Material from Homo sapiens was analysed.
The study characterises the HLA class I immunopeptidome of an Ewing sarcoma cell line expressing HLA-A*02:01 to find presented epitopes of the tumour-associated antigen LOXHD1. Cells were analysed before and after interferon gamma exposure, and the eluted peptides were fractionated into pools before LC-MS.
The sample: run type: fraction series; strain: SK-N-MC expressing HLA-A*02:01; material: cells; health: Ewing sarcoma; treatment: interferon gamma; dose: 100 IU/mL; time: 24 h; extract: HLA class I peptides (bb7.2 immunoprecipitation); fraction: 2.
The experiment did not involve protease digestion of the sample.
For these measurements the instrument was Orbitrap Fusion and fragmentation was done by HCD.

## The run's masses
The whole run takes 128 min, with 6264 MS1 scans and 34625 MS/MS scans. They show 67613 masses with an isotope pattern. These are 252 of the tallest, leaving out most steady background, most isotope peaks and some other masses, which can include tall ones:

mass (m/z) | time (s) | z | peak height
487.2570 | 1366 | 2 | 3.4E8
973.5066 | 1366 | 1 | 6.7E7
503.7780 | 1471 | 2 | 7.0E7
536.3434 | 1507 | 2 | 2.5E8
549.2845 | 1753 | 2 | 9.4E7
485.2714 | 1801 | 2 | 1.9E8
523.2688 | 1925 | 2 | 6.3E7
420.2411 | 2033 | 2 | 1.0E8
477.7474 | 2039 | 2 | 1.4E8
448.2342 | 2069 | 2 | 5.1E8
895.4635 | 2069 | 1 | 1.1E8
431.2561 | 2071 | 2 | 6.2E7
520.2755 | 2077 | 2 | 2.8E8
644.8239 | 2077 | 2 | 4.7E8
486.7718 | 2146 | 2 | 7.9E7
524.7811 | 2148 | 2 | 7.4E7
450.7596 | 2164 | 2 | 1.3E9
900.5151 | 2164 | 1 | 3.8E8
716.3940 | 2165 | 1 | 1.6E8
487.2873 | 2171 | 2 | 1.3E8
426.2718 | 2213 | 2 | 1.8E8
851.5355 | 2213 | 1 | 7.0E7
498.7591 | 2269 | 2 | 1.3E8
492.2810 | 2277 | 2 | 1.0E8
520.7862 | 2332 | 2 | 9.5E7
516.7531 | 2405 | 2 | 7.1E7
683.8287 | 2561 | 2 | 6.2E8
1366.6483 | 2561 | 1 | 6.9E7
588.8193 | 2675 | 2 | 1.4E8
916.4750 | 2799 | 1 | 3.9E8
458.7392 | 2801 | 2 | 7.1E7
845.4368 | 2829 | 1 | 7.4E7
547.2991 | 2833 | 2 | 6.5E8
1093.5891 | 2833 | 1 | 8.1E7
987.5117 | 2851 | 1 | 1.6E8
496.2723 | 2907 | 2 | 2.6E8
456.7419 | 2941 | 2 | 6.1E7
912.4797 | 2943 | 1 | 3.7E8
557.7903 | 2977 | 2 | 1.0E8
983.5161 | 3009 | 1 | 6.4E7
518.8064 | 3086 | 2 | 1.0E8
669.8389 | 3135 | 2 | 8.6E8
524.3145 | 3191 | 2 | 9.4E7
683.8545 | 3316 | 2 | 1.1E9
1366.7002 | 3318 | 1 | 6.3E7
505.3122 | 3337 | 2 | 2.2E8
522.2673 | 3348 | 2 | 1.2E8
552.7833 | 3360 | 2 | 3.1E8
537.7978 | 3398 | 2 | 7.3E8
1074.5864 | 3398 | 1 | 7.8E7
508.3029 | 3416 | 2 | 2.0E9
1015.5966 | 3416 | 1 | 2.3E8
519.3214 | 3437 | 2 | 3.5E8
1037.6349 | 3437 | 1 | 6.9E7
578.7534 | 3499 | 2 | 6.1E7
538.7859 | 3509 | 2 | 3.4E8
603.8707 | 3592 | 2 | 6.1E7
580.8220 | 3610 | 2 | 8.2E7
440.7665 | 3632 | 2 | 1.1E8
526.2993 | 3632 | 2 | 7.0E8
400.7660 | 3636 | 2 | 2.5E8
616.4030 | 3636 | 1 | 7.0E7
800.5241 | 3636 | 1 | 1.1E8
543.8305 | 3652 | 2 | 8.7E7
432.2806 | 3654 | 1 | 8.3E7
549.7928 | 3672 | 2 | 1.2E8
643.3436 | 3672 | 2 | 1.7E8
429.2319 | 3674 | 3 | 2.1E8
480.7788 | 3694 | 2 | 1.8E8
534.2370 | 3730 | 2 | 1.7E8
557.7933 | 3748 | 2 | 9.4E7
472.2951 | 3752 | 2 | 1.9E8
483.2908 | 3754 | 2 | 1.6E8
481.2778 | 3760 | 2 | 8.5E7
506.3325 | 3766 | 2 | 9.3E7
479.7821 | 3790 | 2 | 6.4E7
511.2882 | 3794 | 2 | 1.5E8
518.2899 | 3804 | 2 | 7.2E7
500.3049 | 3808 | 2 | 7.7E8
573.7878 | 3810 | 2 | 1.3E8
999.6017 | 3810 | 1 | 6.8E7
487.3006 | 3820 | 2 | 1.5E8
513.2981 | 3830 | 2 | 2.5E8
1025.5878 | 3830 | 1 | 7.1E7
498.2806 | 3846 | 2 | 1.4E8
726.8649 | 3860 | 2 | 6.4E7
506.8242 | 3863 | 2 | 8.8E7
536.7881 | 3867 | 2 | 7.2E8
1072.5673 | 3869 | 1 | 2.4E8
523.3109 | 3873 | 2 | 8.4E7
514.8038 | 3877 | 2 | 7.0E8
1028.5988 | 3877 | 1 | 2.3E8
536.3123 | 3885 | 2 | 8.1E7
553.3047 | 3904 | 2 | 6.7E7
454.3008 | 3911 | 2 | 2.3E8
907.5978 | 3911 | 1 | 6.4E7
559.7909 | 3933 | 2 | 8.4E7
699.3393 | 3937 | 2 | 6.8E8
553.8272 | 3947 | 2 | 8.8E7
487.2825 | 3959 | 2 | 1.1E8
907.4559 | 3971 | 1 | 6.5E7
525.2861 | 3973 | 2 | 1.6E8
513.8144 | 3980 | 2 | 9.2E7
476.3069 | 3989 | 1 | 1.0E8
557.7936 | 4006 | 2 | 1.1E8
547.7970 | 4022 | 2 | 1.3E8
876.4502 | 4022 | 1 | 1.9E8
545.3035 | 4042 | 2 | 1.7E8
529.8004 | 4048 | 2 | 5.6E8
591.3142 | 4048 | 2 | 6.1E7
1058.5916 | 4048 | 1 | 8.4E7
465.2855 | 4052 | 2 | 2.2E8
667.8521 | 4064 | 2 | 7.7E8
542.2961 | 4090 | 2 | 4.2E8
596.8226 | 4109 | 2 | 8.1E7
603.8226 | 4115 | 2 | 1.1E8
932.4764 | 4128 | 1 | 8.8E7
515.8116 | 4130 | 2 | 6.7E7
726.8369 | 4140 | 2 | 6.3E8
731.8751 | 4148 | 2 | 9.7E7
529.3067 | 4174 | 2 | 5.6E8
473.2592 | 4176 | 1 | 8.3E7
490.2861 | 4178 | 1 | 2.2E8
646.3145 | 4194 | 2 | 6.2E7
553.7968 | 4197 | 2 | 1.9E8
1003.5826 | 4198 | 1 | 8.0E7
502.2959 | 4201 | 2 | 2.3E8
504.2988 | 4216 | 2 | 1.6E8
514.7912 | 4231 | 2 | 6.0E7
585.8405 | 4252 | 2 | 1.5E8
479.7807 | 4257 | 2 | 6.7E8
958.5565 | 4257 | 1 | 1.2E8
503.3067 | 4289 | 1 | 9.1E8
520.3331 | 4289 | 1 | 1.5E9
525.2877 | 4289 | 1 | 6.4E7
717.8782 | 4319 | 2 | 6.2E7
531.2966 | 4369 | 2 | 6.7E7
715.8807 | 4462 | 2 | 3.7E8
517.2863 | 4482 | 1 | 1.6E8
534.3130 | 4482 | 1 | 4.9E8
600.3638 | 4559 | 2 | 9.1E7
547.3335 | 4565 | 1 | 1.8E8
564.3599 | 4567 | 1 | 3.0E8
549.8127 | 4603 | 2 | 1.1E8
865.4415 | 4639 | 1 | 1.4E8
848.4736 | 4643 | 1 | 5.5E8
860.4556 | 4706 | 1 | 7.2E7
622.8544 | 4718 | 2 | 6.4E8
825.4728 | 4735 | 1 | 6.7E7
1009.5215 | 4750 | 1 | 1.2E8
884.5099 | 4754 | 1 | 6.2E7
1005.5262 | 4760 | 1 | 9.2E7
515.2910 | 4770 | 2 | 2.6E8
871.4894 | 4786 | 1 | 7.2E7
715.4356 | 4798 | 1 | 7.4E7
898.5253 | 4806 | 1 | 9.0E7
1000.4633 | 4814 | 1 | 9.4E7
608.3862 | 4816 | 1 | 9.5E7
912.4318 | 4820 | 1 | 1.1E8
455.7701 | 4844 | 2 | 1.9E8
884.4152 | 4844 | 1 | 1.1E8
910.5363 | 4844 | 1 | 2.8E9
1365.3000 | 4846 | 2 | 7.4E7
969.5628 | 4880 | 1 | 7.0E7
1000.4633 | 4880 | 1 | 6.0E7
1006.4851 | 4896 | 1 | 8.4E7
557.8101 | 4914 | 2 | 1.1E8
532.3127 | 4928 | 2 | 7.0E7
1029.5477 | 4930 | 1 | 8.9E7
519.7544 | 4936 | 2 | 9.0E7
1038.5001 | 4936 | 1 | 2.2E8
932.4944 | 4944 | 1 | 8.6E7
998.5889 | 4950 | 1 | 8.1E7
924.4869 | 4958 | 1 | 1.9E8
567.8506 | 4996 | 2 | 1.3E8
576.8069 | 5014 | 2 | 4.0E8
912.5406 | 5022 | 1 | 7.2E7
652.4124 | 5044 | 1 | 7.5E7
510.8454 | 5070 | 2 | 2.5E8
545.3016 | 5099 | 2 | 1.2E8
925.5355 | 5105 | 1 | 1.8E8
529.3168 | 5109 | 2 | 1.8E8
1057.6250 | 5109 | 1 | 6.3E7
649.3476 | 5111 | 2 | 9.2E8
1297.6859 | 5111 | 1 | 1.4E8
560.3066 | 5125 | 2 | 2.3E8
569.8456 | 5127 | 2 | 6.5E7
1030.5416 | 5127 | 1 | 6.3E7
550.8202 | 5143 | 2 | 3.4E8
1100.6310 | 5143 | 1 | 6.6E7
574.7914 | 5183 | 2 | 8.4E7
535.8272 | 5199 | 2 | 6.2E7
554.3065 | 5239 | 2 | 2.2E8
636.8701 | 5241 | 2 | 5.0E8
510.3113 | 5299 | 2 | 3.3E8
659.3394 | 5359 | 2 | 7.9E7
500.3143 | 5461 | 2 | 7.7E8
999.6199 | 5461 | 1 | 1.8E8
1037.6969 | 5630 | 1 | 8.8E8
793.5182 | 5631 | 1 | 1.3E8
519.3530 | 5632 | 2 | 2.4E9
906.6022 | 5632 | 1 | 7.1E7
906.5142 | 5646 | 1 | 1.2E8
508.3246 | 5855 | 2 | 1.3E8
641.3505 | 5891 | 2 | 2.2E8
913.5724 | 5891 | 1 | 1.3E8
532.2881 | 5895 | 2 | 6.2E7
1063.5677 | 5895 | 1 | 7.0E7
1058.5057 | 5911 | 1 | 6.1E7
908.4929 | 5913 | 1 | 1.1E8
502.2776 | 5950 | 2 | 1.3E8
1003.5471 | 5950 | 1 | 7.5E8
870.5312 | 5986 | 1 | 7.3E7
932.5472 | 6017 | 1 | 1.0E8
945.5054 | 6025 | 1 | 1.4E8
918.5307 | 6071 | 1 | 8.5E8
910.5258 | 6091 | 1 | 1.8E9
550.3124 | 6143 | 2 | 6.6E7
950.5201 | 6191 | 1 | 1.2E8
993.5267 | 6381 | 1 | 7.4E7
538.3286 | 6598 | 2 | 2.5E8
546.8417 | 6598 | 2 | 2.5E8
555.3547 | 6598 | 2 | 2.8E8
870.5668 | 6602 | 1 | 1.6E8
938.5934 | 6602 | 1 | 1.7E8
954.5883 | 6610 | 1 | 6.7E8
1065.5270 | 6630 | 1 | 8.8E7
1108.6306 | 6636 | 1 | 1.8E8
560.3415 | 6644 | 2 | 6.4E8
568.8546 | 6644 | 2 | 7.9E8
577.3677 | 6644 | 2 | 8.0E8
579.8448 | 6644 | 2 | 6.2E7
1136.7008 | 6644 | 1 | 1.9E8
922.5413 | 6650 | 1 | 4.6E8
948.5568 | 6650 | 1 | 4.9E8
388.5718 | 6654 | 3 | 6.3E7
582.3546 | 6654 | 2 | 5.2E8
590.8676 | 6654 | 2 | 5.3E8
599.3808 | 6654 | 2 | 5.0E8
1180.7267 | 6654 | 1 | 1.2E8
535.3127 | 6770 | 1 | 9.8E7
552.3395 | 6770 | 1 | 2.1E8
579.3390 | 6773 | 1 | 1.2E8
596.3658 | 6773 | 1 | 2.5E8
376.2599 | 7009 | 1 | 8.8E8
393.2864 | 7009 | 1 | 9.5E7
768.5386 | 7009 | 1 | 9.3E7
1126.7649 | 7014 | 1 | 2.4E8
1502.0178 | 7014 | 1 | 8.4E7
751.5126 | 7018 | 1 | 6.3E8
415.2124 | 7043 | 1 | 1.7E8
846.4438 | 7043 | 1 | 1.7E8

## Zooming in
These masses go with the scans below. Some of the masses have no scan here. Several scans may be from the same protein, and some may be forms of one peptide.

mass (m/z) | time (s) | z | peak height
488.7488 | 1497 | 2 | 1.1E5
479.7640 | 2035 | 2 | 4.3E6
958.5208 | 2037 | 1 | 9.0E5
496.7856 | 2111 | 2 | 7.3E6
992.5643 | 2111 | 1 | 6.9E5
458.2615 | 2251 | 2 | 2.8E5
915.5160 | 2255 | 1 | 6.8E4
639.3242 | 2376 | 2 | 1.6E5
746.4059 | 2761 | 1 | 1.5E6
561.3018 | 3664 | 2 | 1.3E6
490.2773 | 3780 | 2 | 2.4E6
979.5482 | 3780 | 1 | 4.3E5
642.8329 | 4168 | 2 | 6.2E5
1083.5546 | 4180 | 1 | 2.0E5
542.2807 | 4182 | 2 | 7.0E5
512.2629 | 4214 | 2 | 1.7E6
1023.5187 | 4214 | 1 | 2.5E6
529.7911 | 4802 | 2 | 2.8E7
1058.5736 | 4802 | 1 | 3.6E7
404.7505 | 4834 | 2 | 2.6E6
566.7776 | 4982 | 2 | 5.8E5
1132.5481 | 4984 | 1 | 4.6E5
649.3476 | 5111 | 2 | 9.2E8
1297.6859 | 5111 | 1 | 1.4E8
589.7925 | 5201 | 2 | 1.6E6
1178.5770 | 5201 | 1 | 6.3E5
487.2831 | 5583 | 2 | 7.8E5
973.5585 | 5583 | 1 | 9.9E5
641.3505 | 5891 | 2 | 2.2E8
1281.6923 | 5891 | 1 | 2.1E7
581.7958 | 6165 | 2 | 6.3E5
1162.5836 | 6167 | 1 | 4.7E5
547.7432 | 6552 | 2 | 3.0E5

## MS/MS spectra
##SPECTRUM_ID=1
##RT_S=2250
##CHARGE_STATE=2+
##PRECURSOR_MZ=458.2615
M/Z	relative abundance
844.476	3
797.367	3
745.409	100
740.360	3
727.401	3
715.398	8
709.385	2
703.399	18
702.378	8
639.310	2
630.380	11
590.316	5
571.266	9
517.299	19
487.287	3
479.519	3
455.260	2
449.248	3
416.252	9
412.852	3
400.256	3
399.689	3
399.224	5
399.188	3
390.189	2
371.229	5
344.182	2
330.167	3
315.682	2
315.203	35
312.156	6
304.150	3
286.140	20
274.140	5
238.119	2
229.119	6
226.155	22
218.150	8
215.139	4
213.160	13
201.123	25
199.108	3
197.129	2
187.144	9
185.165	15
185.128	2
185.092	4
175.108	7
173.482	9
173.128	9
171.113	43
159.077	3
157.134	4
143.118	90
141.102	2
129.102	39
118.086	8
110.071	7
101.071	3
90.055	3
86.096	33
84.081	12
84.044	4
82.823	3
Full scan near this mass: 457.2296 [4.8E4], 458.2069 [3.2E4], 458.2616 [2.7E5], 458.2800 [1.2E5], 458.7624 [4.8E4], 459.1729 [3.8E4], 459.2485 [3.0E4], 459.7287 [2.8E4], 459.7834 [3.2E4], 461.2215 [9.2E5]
Labelled peaks: 745.409 = y7; 143.118 = a2; 171.113 = b2; 315.203 = y3; 86.096 = imm(L/I); 201.123 = y2-17; 226.155 = int(PK); 286.140 = b3; 517.299 = y5; 84.081 = imm(K-17); 630.380 = y6; 416.252 = y4; 187.144 = int(IT-28); 218.150 = y2; 229.119 = int(DI); 312.156 = int(DIT-18); 399.224 = b4; 371.229 = a4; 215.139 = int(IT); 844.476 = y8; 727.401 = y7-18; 330.167 = int(DIT); 199.108 = int(TP); 90.055 = y1; 197.129 = int(IT-18)
Putative peptide: AVDITTPKA
Certainty: confident
Alternatives: nothing close

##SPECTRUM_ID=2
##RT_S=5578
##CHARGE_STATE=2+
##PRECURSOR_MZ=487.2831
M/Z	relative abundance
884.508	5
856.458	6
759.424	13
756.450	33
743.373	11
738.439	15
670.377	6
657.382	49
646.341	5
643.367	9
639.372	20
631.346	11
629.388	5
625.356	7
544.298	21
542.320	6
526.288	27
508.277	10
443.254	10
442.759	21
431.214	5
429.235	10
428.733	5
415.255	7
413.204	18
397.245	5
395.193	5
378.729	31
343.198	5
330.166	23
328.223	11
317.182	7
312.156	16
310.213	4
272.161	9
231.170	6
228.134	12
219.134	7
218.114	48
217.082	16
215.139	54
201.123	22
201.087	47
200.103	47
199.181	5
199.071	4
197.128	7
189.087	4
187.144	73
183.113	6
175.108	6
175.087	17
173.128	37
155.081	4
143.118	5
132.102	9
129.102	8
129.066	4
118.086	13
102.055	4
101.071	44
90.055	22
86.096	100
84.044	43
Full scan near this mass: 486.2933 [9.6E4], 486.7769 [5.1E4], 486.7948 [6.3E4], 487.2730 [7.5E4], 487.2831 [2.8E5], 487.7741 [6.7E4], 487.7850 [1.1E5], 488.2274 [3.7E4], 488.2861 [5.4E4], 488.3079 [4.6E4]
Labelled peaks: 86.096 = imm(L/I); 187.144 = a2; 215.139 = b2; 657.382 = b6; 218.114 = y2; 200.103 = y2-18; 201.087 = y2-17; 101.071 = imm(Q); 84.044 = imm(E-18); 173.128 = int(IS-28); 756.450 = b7; 526.288 = b5-18; 330.166 = int(ISE); 201.123 = int(IS); 90.055 = y1; 544.298 = b5; 639.372 = b6-18; 312.156 = int(ISE-18); 217.082 = int(SE); 738.439 = b7-18; 759.424 = y7; 228.134 = int(VQ); 328.223 = b3; 429.235 = int(SELV); 443.254 = int(LISE); 317.182 = y3; 415.255 = b4; 197.128 = b2-18; 183.113 = int(IS-18); 646.341 = y6; 884.508 = b8; 629.388 = a6; 397.245 = b4-18; 102.055 = imm(E); 189.087 = int(SE-28); 199.071 = int(SE-18); 310.213 = b3-18
Putative peptide: TLISELVQA
Certainty: confident
Alternatives: nothing close

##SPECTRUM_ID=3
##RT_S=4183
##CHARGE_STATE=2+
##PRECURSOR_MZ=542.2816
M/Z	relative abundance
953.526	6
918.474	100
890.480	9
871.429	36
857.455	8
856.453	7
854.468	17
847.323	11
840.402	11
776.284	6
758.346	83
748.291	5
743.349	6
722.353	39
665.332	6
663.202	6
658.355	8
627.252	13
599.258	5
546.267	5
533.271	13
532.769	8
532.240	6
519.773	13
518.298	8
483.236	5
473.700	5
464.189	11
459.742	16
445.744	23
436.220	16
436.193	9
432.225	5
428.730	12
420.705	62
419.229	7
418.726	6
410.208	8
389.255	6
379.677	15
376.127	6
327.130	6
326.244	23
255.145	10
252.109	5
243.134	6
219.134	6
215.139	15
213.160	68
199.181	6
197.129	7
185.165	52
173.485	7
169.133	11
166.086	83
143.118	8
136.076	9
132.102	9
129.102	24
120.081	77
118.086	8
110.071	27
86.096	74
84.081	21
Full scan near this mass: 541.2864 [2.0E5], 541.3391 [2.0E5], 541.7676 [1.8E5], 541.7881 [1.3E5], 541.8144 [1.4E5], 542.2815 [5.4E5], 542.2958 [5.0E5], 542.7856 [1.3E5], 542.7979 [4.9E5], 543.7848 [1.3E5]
Labelled peaks: 918.474 = b8; 166.086 = y1; 120.081 = imm(F); 86.096 = imm(L/I); 722.353 = b6; 84.081 = imm(K-17); 459.742 = b8^2+; 533.271 = parent-18^2+; 890.480 = a8; 518.298 = b4; 658.355 = b6-64; 410.208 = b7^2+; 419.229 = y4; 389.255 = b3; 665.332 = b5
Putative peptide: KIFEM(ox)GPVF
Certainty: confident
Alternatives: nothing close
Probable second peptide in the scan: VLLPDNHYL/2 at m/z 542.30, with 132.102 = y1; 213.160 = b2; 326.244 = b3; 432.225 = y3; 546.267 = y4; 758.346 = y6; 871.429 = y7

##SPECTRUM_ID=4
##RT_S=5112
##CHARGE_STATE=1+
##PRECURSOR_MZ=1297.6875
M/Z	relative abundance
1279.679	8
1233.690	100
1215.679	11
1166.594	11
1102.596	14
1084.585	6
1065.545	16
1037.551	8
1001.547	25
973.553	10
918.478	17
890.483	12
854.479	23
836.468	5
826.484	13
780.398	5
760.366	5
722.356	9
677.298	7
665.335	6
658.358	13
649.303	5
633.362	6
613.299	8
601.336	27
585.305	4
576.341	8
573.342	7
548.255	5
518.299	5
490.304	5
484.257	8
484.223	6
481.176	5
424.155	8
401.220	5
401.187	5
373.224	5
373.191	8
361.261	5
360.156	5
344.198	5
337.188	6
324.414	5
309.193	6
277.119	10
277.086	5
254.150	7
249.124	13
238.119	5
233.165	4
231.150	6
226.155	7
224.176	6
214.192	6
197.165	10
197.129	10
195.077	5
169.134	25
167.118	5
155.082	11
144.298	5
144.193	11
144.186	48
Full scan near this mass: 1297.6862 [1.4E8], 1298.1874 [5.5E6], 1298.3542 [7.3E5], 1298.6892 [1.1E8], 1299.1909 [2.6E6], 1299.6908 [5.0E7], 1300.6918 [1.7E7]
Relative to scan 3, the neutral mass is about 214.13 Da heavier. Recurring here: scan 3's b4, b5, b6 and b8. Shifted by that mass: that scan's y4 to 633.362 (y6 here).
Labelled peaks: 1233.690 = parent-64; 601.336 = b5-64; 1001.547 = b9-64; 854.479 = b8-64; 918.478 = b8; 1065.545 = b9; 1102.596 = b10-64; 658.358 = b6-64; 890.483 = a8; 1166.594 = b10; 722.356 = b6; 1279.679 = parent-18; 1037.551 = a9; 576.341 = y5; 665.335 = b5; 633.362 = y6; 214.192 = a2; 518.299 = b4; 361.261 = a3; 490.304 = a4; 780.398 = y7
Putative peptide: KIFEM(ox)GPVFTL
Certainty: fairly confident
Alternatives: nothing close

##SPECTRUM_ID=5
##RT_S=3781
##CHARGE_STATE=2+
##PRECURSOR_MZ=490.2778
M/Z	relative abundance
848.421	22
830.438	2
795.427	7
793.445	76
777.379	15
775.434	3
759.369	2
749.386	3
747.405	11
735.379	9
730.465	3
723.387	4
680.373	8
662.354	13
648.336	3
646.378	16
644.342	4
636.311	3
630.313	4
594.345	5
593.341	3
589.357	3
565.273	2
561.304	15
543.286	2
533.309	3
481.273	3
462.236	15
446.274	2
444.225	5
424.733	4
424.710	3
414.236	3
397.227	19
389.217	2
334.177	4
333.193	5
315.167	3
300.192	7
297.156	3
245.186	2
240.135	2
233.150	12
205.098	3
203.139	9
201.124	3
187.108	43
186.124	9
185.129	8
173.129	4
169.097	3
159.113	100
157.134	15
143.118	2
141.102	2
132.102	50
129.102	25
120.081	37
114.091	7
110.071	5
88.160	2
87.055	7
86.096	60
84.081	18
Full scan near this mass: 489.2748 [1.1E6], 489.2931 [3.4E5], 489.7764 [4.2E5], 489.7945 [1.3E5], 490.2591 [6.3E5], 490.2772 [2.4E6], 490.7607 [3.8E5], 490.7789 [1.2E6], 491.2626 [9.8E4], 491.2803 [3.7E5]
Labelled peaks: 159.113 = a2; 793.445 = y7; 86.096 = imm(L/I); 132.102 = y1; 187.108 = b2; 120.081 = imm(F); 397.227 = y7^2+; 84.081 = imm(K-17); 646.378 = y6; 462.236 = int(FGKE); 233.150 = y2; 747.405 = b7; 186.124 = int(GK); 114.091 = y1-18; 333.193 = int(FGK); 424.733 = b8^2+; 173.129 = int(VT-28); 334.177 = b3; 315.167 = int(GKE); 481.273 = parent-18^2+; 414.236 = int(GKEV); 297.156 = int(GKE-18); 201.124 = int(VT); 169.097 = b2-18; 648.336 = b6; 775.434 = y7-18; 589.357 = y5; 205.098 = int(FG); 830.438 = b8-18
Putative peptide: SVFGKEVTL
Certainty: confident
Alternatives: nothing close

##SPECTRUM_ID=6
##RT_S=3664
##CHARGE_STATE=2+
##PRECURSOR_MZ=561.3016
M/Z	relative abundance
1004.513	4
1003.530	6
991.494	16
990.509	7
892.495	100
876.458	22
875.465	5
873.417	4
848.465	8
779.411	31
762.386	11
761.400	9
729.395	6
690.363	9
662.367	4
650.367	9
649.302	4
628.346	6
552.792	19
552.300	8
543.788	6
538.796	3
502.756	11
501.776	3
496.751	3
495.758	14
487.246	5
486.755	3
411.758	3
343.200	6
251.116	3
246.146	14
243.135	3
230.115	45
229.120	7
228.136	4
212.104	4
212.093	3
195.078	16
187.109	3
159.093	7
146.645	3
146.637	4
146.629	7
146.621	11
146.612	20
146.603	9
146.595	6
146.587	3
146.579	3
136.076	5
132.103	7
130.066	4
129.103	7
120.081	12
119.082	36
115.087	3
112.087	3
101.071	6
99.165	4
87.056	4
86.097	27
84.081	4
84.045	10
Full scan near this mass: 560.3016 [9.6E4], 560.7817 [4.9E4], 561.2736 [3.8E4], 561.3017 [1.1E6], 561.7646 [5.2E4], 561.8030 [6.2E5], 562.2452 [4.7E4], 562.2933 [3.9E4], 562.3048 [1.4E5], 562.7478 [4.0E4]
Labelled peaks: 892.495 = y7; 230.115 = b2; 779.411 = y6; 86.097 = imm(L/I); 876.458 = b7; 552.792 = parent-17^2+; 246.146 = y2; 495.758 = b8^2+; 120.081 = imm(F); 762.386 = y6-17; 84.045 = imm(E-18); 761.400 = y6-18; 650.367 = y5; 848.465 = a7; 552.300 = parent-18^2+; 229.120 = y2-17; 132.103 = y1; 990.509 = b8; 343.200 = b3; 628.346 = b5; 101.071 = imm(Q); 729.395 = b6; 1003.530 = y8-17; 875.465 = y7-17; 487.246 = b8-17^2+; 228.136 = y2-18; 87.056 = imm(N); 212.104 = b2-18; 501.776 = y8-18^2+; 486.755 = b8-18^2+; 243.135 = int(LE); 112.087 = imm(R-17)
Putative peptide: TQLERTFNL
Certainty: confident
Alternatives: nothing close

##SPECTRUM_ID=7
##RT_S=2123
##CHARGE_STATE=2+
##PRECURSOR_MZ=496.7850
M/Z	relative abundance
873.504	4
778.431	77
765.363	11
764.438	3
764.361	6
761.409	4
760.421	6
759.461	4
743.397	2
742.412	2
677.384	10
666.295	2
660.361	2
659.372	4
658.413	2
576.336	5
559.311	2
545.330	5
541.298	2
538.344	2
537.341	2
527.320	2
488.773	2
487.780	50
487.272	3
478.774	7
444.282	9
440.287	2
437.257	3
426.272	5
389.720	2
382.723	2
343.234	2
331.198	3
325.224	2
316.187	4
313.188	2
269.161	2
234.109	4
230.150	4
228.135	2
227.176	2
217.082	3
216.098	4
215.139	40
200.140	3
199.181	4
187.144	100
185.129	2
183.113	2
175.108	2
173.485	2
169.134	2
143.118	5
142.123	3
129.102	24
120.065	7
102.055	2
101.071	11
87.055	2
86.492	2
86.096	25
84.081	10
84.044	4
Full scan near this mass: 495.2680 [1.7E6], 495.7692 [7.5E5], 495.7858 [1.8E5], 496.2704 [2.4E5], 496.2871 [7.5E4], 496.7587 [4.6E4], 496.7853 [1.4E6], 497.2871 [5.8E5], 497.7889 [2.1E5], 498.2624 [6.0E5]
Labelled peaks: 187.144 = a2; 778.431 = y7; 487.780 = parent-18^2+; 215.139 = b2; 86.096 = imm(L/I); 84.081 = imm(K-17); 677.384 = y6; 444.282 = int(LTTK); 120.065 = y1; 760.421 = y7-18; 545.330 = b5; 576.336 = y5; 659.372 = y6-18; 761.409 = y7-17; 234.109 = y2; 216.098 = y2-18; 230.150 = int(TK); 316.187 = b3; 759.461 = b7; 873.504 = b8; 437.257 = b8^2+; 217.082 = y2-17; 331.198 = int(TTK); 102.055 = y1-18; 343.234 = int(TKL); 389.720 = y7^2+; 313.188 = int(TTK-18); 660.361 = y6-17; 87.055 = imm(N); 658.413 = b6; 527.320 = b5-18; 559.311 = y5-17; 325.224 = int(TKL-18)
Putative peptide: TLTTKLTNT
Certainty: confident
Alternatives: nothing close

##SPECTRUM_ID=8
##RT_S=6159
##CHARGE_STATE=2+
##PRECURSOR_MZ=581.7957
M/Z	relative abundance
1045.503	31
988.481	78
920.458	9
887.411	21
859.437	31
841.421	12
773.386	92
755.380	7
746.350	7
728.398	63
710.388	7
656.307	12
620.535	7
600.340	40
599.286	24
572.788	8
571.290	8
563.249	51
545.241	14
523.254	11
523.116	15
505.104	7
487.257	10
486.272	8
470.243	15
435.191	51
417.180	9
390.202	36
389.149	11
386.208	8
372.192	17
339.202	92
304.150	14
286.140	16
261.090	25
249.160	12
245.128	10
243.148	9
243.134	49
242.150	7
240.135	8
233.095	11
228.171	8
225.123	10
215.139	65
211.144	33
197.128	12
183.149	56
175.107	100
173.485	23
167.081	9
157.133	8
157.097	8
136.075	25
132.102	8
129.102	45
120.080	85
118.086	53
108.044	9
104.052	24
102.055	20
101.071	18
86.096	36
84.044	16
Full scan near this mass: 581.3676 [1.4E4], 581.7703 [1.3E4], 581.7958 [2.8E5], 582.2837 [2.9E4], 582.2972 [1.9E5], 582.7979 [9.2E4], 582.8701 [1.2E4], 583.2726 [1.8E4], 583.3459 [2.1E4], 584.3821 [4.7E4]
Labelled peaks: 175.107 = y2; 773.386 = y7; 339.202 = int(PIQ); 120.080 = imm(F); 988.481 = b8; 215.139 = a2; 728.398 = b6; 183.149 = int(PI-28); 118.086 = y1; 435.191 = y4; 563.249 = y5; 243.134 = b2; 600.340 = b5; 390.202 = b3; 86.096 = imm(L/I); 211.144 = int(PI); 1045.503 = b9; 859.437 = b7; 261.090 = int(ME); 104.052 = imm(M); 599.286 = int(PIQME); 102.055 = a1; 101.071 = imm(Q); 372.192 = b3-18; 286.140 = y3-18; 84.044 = imm(E-18); 470.243 = int(PIQM); 304.150 = y3; 545.241 = y5-18; 656.307 = int(PIQMEG); 841.421 = b7-18; 389.149 = int(QME); 233.095 = int(ME-28); 487.257 = b4; 245.128 = int(FP); 225.123 = b2-18; 920.458 = y8; 417.180 = y4-18; 157.097 = y2-18; 486.272 = int(FPIQ); 572.788 = parent-18^2+; 710.388 = b6-18; 755.380 = y7-18; 242.150 = int(IQ)
Putative peptide: ELFPIQMEGV
Certainty: confident
Alternatives: nothing close

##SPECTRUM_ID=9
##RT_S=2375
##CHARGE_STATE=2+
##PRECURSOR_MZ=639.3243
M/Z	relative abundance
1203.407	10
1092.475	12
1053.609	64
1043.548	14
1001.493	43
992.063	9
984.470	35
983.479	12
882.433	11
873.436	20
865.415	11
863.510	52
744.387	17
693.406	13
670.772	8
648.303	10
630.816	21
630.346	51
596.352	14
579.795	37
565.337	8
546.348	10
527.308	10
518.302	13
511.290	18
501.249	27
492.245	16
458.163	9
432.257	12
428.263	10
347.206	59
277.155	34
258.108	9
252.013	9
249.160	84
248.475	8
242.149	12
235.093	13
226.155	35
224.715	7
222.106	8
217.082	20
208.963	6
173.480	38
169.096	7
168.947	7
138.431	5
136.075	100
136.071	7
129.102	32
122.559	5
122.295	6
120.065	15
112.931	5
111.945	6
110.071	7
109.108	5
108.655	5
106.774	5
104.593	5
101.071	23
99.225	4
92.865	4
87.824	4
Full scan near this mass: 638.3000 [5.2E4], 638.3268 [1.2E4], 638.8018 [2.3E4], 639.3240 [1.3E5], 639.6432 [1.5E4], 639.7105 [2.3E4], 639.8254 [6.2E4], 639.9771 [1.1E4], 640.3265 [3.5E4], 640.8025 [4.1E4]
Labelled peaks: 136.075 = imm(Y); 249.160 = a2; 630.346 = y6; 1001.493 = y9; 579.795 = b10^2+; 226.155 = int(PK); 984.470 = y9-17; 277.155 = b2; 501.249 = y9^2+; 101.071 = imm(Q); 630.816 = parent-17^2+; 217.082 = y2-18; 873.436 = b7; 511.290 = int(PKGLD); 744.387 = y7; 492.245 = y9-18^2+; 120.065 = y1; 1043.548 = b9; 235.093 = y2; 983.479 = y9-18; 242.149 = int(LQ); 648.303 = b5; 258.108 = int(QE)
Putative peptide: YLQENPKGLDT
Certainty: confident
Alternatives: nothing close

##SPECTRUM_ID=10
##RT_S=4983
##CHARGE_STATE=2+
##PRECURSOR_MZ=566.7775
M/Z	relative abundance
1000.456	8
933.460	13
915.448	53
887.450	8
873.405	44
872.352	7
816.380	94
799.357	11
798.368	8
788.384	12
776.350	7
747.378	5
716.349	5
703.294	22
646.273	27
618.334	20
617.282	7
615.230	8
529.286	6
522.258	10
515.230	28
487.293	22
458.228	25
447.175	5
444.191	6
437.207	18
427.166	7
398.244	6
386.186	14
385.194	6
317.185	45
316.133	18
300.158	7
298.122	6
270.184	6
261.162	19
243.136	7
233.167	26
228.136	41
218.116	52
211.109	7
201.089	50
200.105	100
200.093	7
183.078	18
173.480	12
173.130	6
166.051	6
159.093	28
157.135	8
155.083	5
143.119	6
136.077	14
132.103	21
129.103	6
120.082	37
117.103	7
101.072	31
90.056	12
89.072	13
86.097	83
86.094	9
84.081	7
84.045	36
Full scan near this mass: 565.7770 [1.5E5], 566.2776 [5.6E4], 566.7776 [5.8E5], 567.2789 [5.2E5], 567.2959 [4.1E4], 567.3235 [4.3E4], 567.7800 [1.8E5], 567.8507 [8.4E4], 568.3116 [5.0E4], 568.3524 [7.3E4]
Labelled peaks: 200.105 = b2; 816.380 = b7; 86.097 = imm(L/I); 915.448 = b8; 218.116 = y2; 201.089 = y2-17; 317.185 = y3; 228.136 = int(VQ); 84.045 = imm(E-18); 101.072 = imm(Q); 159.093 = imm(W); 515.230 = b4; 646.273 = b5; 487.293 = y5; 703.294 = b6; 618.334 = y6; 183.078 = b2-17; 316.133 = int(WE); 386.186 = b3; 933.460 = y8; 90.056 = y1; 788.384 = a7; 799.357 = b7-17; 887.450 = a8; 798.368 = b7-18; 300.158 = y3-17; 444.191 = int(QWE); 270.184 = int(GIV); 298.122 = int(WE-18); 398.244 = int(GIVQ); 747.378 = y7; 447.175 = int(WEM)
Putative peptide: AQWEMGIVQA
Certainty: confident
Alternatives: nothing close

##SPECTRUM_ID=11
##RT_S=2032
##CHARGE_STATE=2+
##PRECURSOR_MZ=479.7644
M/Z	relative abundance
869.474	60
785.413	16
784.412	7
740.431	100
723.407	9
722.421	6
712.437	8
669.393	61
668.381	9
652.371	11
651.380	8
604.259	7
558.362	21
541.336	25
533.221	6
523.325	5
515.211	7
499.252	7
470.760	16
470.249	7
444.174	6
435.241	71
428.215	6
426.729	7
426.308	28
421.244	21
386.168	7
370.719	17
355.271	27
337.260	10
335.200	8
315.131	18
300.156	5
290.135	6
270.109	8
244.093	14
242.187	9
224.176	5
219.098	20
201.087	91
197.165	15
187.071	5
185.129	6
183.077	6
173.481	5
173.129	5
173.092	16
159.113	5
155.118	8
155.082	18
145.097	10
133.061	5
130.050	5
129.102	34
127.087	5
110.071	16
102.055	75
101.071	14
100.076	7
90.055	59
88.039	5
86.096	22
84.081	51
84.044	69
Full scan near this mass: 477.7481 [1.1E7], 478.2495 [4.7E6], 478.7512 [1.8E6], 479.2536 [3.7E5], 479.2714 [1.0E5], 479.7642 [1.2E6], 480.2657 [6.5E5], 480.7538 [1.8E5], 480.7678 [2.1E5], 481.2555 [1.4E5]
Labelled peaks: 740.431 = b7; 201.087 = y2-18; 102.055 = imm(E); 435.241 = b8^2+; 84.044 = imm(E-18); 669.393 = b6; 869.474 = b8; 90.055 = y1; 84.081 = imm(K-17); 426.308 = b4; 355.271 = b3; 541.336 = b5; 86.096 = imm(L/I); 219.098 = y2; 315.131 = int(ADQ); 370.719 = b7^2+; 470.760 = parent-18^2+; 101.071 = imm(Q); 244.093 = int(DQ); 652.371 = b6-17; 337.260 = b3-18; 723.407 = b7-17; 242.187 = b2; 335.200 = b6^2+; 651.380 = b6-18; 712.437 = a7; 386.168 = int(ADQA); 515.211 = y5-18; 426.729 = b8-17^2+; 604.259 = y6; 533.221 = y5; 185.129 = int(LA); 290.135 = y3; 722.421 = b7-18; 428.215 = int(LADQ); 444.174 = int(DQAE); 523.325 = b5-18; 300.156 = int(LAD); 224.176 = b2-18; 187.071 = int(AD); 88.039 = imm(D)
Putative peptide: KLLADQAEA
Certainty: confident
Alternatives: nothing close

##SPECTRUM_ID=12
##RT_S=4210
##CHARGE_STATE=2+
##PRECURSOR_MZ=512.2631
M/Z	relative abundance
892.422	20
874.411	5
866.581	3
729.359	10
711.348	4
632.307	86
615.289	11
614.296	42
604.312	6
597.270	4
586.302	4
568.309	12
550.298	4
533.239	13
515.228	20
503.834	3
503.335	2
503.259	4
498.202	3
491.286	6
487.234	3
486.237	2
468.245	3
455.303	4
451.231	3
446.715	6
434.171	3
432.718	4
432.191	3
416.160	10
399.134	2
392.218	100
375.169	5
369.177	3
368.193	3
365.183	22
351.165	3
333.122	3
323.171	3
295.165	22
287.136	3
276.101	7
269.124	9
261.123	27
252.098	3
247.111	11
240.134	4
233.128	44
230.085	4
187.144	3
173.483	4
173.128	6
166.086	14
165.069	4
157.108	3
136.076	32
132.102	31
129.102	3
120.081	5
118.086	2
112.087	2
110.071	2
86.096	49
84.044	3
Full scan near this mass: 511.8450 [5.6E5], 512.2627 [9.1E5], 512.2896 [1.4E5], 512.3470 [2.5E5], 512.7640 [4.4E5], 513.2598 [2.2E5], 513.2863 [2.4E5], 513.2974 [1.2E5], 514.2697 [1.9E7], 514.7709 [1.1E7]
Labelled peaks: 392.218 = y3; 632.307 = b6; 86.096 = imm(L/I); 233.128 = int(PY-28); 614.296 = b6-18; 136.076 = imm(Y); 132.102 = y1; 261.123 = int(PY); 295.165 = y2; 892.422 = b8; 515.228 = b5-18; 533.239 = b5; 568.309 = b6-64; 247.111 = b2; 729.359 = b7; 269.124 = int(QGT-18); 276.101 = int(M(ox)Q); 604.312 = a6; 491.286 = y4; 375.169 = b3; 874.411 = b8-18; 503.259 = parent-18^2+; 711.348 = b7-18; 368.193 = b4-64; 333.122 = int(M(ox)QG); 434.171 = int(M(ox)QGT); 287.136 = int(QGT); 432.191 = b4; 84.044 = imm(Q-17)
Putative peptide: VM(ox)QGTVPYL
Certainty: confident
Alternatives: nothing close

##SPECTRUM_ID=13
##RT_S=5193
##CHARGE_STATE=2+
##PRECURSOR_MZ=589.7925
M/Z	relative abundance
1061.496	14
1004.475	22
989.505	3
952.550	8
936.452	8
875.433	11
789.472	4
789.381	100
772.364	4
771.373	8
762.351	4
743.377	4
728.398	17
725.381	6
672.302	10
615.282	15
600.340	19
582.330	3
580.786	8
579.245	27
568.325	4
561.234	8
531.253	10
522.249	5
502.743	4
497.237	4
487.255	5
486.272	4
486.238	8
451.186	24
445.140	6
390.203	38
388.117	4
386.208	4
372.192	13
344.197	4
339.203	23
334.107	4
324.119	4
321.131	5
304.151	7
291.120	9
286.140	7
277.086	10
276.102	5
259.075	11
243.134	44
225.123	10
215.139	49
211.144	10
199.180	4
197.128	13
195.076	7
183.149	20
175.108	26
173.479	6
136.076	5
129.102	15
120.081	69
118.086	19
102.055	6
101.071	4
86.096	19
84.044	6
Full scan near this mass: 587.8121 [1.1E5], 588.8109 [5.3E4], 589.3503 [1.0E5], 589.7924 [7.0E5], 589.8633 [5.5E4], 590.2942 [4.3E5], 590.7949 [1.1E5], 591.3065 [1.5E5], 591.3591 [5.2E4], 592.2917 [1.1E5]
Compared with scan 8, the neutral mass is about 15.99 Da heavier. Recurring here: scan 8's b2, b3, b4, b5, b6, y1, y2 and y3. Shifted by that mass: scan 8's b7 to 875.433, b8 to 1004.475, b9 to 1061.496, y4 to 451.186, y5 to 579.245.
Labelled peaks: 789.381 = y7; 120.081 = imm(F); 215.139 = a2; 243.134 = b2; 390.203 = b3; 579.245 = y5; 175.108 = y2; 451.186 = y4; 339.203 = int(PIQ); 1004.475 = b8; 183.149 = int(PI-28); 600.340 = b5; 118.086 = y1; 86.096 = imm(L/I); 728.398 = b6; 615.282 = int(PIQM(ox)E); 1061.496 = b9; 372.192 = b3-18; 259.075 = int(M(ox)E-18); 875.433 = b7; 225.123 = b2-18; 672.302 = int(PIQM(ox)EG); 277.086 = int(M(ox)E); 211.144 = int(PI); 771.373 = y7-18; 486.238 = int(PIQM(ox)); 936.452 = y8; 580.786 = parent-18^2+; 561.234 = y5-18; 286.140 = y3-18; 304.151 = y3; 725.381 = y7-64; 84.044 = imm(E-18); 102.055 = a1; 276.102 = int(QM(ox)); 487.255 = b4; 101.071 = imm(Q); 486.272 = int(FPIQ); 334.107 = int(M(ox)EG); 582.330 = b5-18
Putative peptide: ELFPIQM(ox)EGV
Certainty: confident
Alternatives: nothing close

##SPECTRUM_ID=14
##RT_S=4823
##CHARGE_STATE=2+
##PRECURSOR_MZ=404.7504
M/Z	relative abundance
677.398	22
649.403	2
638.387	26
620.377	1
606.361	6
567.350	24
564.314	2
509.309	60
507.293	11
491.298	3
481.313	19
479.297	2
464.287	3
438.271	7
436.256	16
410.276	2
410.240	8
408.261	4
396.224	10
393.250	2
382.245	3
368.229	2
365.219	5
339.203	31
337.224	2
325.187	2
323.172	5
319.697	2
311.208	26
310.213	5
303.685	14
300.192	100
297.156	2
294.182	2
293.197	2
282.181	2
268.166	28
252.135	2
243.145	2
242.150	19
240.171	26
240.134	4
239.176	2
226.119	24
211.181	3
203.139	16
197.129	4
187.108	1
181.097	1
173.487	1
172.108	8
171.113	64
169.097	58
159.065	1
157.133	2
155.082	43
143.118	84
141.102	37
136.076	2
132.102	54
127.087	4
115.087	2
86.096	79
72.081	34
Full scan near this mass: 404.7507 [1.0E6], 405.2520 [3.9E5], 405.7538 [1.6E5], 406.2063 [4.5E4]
Labelled peaks: 300.192 = y3; 143.118 = a2; 86.096 = imm(L/I); 171.113 = b2; 509.309 = b6; 169.097 = int(AP); 132.102 = y1; 155.082 = int(PG); 141.102 = int(AP-28); 72.081 = imm(V); 339.203 = b4; 268.166 = int(VAP); 311.208 = a4; 638.387 = y7; 226.119 = int(APG); 567.350 = y6; 677.398 = b8; 242.150 = b3; 481.313 = a6; 436.256 = int(PGIPA); 203.139 = y2; 396.224 = b5; 606.361 = b7; 365.219 = int(PGIP); 127.087 = int(PG-28); 491.298 = b6-18; 282.181 = y3-18; 368.229 = a5; 325.187 = int(VAPG); 649.403 = a8
Putative peptide: AVAPGIPAL
Certainty: fairly confident
Alternatives: GLPIQPAL - doubtful

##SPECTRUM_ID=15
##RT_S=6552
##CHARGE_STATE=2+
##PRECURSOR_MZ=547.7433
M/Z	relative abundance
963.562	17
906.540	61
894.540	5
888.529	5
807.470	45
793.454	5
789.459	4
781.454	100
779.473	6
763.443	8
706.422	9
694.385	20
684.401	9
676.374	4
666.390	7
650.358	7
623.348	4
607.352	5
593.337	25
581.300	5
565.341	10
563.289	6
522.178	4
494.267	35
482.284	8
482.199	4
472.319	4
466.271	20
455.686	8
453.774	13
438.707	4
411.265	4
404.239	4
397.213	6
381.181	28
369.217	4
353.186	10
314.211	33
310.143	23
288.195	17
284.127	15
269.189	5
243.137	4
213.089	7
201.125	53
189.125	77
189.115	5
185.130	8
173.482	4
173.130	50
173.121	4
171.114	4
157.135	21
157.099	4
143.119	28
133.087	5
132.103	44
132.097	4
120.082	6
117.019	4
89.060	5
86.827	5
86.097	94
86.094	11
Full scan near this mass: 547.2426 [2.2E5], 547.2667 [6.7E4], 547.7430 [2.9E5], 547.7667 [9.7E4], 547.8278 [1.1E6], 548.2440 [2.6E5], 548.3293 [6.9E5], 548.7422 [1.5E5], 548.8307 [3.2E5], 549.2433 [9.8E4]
Labelled peaks: none
Putative peptide: unidentified

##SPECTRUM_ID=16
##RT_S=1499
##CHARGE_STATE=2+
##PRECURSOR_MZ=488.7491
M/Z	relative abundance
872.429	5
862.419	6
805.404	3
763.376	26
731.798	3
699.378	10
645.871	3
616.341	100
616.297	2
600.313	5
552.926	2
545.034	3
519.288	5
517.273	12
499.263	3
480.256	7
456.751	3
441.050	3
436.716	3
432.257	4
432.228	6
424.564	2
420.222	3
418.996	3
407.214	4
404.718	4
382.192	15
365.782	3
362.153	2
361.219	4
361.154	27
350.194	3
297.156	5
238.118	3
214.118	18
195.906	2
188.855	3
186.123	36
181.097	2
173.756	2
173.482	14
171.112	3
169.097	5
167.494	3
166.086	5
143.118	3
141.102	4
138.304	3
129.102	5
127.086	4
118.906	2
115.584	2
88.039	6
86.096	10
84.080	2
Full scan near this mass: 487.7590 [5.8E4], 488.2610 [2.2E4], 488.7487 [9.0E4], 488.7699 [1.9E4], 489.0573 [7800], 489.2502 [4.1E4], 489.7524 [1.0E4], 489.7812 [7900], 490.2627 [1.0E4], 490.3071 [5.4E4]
Labelled peaks: 616.341 = y6; 186.123 = a2; 361.154 = b3; 763.376 = y7; 214.118 = b2; 382.192 = y7^2+; 699.378 = y7-64; 519.288 = y5; 297.156 = b3-64; 361.219 = y3; 432.257 = y4; 456.751 = parent-64^2+; 350.194 = y7-64^2+; 499.263 = int(PSASR)
Putative peptide: NVM(ox)PSASRV
Certainty: confident
Alternatives: nothing close

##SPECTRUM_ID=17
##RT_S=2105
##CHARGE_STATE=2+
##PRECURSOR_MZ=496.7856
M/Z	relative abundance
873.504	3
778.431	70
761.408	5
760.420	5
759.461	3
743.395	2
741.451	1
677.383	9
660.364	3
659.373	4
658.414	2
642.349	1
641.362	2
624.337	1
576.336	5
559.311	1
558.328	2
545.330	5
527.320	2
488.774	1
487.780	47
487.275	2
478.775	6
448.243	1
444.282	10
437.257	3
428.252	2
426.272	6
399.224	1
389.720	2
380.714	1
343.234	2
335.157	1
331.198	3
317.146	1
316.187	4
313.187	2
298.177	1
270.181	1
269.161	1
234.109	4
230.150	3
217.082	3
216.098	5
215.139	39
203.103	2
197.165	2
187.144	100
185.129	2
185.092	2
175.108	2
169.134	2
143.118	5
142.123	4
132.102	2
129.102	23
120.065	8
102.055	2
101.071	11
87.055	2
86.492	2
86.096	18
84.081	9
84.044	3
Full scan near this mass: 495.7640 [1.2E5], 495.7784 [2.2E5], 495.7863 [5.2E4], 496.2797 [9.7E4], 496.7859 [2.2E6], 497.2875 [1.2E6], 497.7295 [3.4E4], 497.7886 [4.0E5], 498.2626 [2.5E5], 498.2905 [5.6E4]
The same precursor as scan 7 and at about the same time. Recurring here: scan 7's b8, b8^2+, y1, y2, y5, y6, y7 and y7^2+.
Labelled peaks: 187.144 = a2; 778.431 = y7; 487.780 = parent-18^2+; 215.139 = b2; 86.096 = imm(L/I); 444.282 = int(LTTK); 677.383 = y6; 84.081 = imm(K-17); 120.065 = y1; 760.420 = y7-18; 576.336 = y5; 545.330 = b5; 761.408 = y7-17; 216.098 = y2-18; 659.373 = y6-18; 234.109 = y2; 316.187 = b3; 437.257 = b8^2+; 230.150 = int(TK); 331.198 = int(TTK); 759.461 = b7; 873.504 = b8; 217.082 = y2-17; 527.320 = b5-18; 102.055 = y1-18; 87.055 = imm(N); 658.414 = b6; 343.234 = int(TKL); 313.187 = int(TTK-18); 389.720 = y7^2+; 203.103 = int(TT); 185.092 = int(TT-18); 175.108 = int(TT-28); 428.252 = b8-18^2+; 558.328 = y5-18; 399.224 = b4-18; 380.714 = y7-18^2+; 448.243 = y4; 317.146 = y3-18; 559.311 = y5-17; 335.157 = y3; 741.451 = b7-18; 298.177 = b3-18
Putative peptide: TLTTKLTNT
Certainty: confident
Alternatives: nothing close

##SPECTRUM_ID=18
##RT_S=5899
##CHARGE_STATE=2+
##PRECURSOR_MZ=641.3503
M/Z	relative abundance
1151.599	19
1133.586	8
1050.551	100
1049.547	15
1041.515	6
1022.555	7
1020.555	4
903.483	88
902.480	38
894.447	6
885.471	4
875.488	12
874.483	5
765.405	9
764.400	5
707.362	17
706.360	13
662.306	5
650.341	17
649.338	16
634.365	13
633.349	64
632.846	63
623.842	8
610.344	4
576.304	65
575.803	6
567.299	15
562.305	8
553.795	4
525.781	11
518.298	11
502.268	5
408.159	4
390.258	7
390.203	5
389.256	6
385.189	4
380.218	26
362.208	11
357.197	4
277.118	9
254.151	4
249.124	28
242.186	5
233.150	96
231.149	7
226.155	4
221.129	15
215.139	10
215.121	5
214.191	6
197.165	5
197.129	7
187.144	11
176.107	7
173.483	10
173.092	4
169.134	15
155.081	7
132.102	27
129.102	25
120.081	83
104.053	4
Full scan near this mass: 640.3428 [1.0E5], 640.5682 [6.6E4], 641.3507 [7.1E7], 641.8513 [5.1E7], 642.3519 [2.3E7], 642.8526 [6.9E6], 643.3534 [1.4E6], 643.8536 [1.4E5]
Against scan 4, the neutral mass is about 15.99 Da lighter. Shared peaks include scan 4's b4. Moved by the same mass: that scan's b5 to 649.338, b6 to 706.360, b8 to 902.480, b9 to 1049.547, y7 to 764.400.
Labelled peaks: 233.150 = y2; 120.081 = imm(F); 902.480 = b8; 249.124 = int(FT); 132.102 = y1; 380.218 = y3; 649.338 = b5; 221.129 = int(FT-28); 1049.547 = b9; 169.134 = int(PV-28); 706.360 = b6; 518.298 = b4; 362.208 = y3-18; 215.139 = y2-18; 277.118 = int(FE); 155.081 = int(GP); 197.129 = int(PV); 389.256 = b3; 575.803 = b10^2+; 214.191 = a2; 874.483 = a8; 242.186 = b2; 764.400 = y7; 390.203 = int(IFE); 385.189 = int(MGPV); 104.053 = imm(M); 408.159 = int(FEM); 254.151 = int(GPV)
Putative peptide: KIFEMGPVFTL
Certainty: confident
Alternatives: nothing close

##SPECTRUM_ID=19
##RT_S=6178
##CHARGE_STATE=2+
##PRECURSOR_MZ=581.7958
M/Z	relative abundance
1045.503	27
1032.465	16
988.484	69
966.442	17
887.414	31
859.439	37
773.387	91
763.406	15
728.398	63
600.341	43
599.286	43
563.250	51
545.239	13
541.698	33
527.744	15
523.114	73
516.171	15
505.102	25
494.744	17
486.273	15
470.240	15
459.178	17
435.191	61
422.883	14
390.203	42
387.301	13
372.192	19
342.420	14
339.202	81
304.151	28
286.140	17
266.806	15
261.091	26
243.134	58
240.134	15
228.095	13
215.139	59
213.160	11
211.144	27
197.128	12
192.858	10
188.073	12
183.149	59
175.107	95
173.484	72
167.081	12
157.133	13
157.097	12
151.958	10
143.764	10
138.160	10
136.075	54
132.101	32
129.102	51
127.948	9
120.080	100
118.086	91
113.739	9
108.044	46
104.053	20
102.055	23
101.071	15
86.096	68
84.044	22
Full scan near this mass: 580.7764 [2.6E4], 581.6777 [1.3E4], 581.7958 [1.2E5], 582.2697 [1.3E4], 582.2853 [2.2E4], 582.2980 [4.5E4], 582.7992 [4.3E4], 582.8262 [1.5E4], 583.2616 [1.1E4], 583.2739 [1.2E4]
The same precursor as scan 8 and at about the same time. Shared peaks include that scan's b8, b9, y1, y2, y3, y4, y5 and y7.
Labelled peaks: 120.080 = imm(F); 175.107 = y2; 118.086 = y1; 773.387 = y7; 339.202 = int(PIQ); 988.484 = b8; 86.096 = imm(L/I); 728.398 = b6; 435.191 = y4; 183.149 = int(PI-28); 215.139 = a2; 243.134 = b2; 563.250 = y5; 600.341 = b5; 599.286 = int(PIQME); 390.203 = b3; 859.439 = b7; 304.151 = y3; 211.144 = int(PI); 1045.503 = b9; 261.091 = int(ME); 102.055 = a1; 84.044 = imm(E-18); 104.053 = imm(M); 372.192 = b3-18; 286.140 = y3-18; 486.273 = int(FPIQ); 101.071 = imm(Q); 470.240 = int(PIQM); 545.239 = y5-18; 157.097 = y2-18
Putative peptide: ELFPIQMEGV
Certainty: confident
Alternatives: nothing close

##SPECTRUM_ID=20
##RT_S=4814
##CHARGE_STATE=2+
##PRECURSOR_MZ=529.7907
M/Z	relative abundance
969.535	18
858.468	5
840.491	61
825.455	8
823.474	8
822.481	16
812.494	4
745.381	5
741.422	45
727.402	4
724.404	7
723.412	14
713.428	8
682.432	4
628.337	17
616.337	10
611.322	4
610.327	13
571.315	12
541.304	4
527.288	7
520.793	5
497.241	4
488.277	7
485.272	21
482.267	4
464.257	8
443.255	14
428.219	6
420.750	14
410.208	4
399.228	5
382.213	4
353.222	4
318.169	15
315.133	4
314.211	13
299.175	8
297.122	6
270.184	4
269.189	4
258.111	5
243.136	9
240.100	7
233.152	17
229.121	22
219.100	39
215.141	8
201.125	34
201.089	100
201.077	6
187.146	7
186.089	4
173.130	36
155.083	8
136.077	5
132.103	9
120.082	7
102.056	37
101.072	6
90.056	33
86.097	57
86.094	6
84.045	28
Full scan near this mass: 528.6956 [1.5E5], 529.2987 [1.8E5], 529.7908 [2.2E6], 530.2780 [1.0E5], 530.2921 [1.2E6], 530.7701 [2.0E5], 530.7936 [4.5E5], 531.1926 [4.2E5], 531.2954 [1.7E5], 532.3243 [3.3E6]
Labelled peaks: 201.089 = y2-18; 840.491 = b8; 86.097 = imm(L/I); 741.422 = b7; 219.100 = y2; 102.056 = imm(E); 173.130 = a2; 201.125 = b2; 90.056 = y1; 84.045 = imm(E-18); 229.121 = int(VE); 969.535 = b9; 628.337 = b6; 822.481 = b8-18; 318.169 = y3; 443.255 = b4; 723.412 = b7-18; 610.327 = b6-18; 314.211 = b3; 571.315 = b5; 616.337 = y6; 243.136 = int(LE); 299.175 = int(QGL); 713.428 = a7; 215.141 = int(LE-28); 488.277 = y5; 240.100 = int(EQ-18); 297.122 = int(EQG-18); 101.072 = imm(Q); 428.219 = int(LEQG); 520.793 = parent-18^2+; 745.381 = y7; 858.468 = y8; 399.228 = int(GLVE); 258.111 = int(EQ); 812.494 = a8; 186.089 = int(QG); 315.133 = int(EQG); 270.184 = int(GLV)
Putative peptide: SLLEQGLVEA
Certainty: confident
Alternatives: nothing close

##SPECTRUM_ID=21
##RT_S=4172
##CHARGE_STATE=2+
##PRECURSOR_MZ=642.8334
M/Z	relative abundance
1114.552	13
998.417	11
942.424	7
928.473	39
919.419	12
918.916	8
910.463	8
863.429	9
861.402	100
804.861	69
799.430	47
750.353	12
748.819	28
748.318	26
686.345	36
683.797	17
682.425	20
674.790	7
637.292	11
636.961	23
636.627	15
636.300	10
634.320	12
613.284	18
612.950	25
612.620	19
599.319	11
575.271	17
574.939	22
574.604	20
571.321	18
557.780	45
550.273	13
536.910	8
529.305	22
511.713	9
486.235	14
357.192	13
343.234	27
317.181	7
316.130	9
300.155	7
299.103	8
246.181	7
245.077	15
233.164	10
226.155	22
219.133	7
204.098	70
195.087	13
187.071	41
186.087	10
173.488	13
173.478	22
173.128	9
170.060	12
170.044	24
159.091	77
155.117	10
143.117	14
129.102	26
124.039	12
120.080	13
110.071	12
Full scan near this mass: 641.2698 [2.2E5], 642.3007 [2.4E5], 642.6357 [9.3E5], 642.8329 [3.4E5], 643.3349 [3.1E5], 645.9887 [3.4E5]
Labelled peaks: 159.091 = imm(W); 799.430 = y7; 557.780 = y9^2+; 928.473 = y8; 686.345 = y6; 343.234 = y3; 571.321 = y5; 486.235 = b4; 143.117 = a2; 1114.552 = y9; 357.192 = b3; 634.320 = parent-17^2+; 599.319 = b5; 910.463 = y8-18; 942.424 = b8; 246.181 = y2
Putative peptide: GLWEIDNNPKV
Certainty: confident
Alternatives: nothing close

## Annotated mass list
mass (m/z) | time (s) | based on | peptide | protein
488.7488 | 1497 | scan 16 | NVM(ox)PSASRV | CUL7 (or a close relative)
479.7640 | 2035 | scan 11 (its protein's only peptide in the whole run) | KLLADQAEA | RPL19 (rests on one peptide)
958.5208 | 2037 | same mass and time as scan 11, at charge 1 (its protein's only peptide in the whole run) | KLLADQAEA | RPL19 (rests on one peptide)
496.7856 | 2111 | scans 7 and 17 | TLTTKLTNT | MT-CO2
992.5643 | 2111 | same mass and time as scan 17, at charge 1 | TLTTKLTNT | MT-CO2
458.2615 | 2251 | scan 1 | AVDITTPKA | PSIP1
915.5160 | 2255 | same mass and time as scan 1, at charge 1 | AVDITTPKA | PSIP1
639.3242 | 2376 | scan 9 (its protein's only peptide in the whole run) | YLQENPKGLDT | BCL10 (rests on one peptide)
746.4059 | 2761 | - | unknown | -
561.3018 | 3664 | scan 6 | TQLERTFNL | SP110
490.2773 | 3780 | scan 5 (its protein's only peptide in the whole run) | SVFGKEVTL | RBM43 (rests on one peptide)
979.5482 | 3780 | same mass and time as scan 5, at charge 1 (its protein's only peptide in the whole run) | SVFGKEVTL | RBM43 (rests on one peptide)
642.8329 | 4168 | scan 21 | GLWEIDNNPKV | PSIP1
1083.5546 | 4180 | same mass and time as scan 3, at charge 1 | KIFEM(ox)GPVF | MT-CO2
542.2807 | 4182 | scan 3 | KIFEM(ox)GPVF | MT-CO2
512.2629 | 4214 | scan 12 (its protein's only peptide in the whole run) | VM(ox)QGTVPYL | RGL1 (rests on one peptide)
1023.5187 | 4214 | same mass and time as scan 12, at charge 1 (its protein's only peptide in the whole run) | VM(ox)QGTVPYL | RGL1 (rests on one peptide)
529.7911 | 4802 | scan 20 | SLLEQGLVEA | NSD2
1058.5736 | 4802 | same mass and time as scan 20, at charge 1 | SLLEQGLVEA | NSD2
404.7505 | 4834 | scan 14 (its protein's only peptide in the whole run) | AVAPGIPAL | FAM118A (rests on one peptide)
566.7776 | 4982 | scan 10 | AQWEMGIVQA | NSD2
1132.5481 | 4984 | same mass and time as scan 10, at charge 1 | AQWEMGIVQA | NSD2
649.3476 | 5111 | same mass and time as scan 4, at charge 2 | KIFEM(ox)GPVFTL | MT-CO2
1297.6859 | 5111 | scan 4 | KIFEM(ox)GPVFTL | MT-CO2
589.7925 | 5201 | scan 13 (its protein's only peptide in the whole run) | ELFPIQM(ox)EGV | TOMM40 (rests on one peptide)
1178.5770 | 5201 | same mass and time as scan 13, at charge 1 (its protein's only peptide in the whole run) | ELFPIQM(ox)EGV | TOMM40 (rests on one peptide)
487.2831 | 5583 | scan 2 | TLISELVQA | CUL7
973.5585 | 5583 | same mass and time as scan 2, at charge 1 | TLISELVQA | CUL7
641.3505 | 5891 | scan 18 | KIFEMGPVFTL | MT-CO2
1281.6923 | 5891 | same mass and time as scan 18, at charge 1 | KIFEMGPVFTL | MT-CO2
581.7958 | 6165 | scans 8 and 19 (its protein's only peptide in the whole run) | ELFPIQMEGV | TOMM40 (rests on one peptide)
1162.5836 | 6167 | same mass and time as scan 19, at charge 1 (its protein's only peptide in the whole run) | ELFPIQMEGV | TOMM40 (rests on one peptide)
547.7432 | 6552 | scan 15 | unknown | -

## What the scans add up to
- Scans 1 and 21: 2 peptides of PC4 and SFRS1-interacting protein (PSIP1, O75475). These scans cover residues 80-90 and 136-144 of its 530 residues.
- Scans 2 and 16: 2 peptides of Cullin-7 (CUL7, Q14999). These scans cover residues 302-310 and 924-932 of its 1698 residues. 1 of the peptides could also come from a close relative.
- Scans 3, 4, 7, 17 and 18: 3 peptides of Cytochrome c oxidase subunit 2 (MT-CO2, P00403). These scans cover residues 45-53 and 217-227 of its 227 residues.
- Scans 10 and 20: 2 peptides of Histone-lysine N-methyltransferase NSD2 (NSD2, O96028). These scans cover residues 177-186 and 320-329 of its 1365 residues.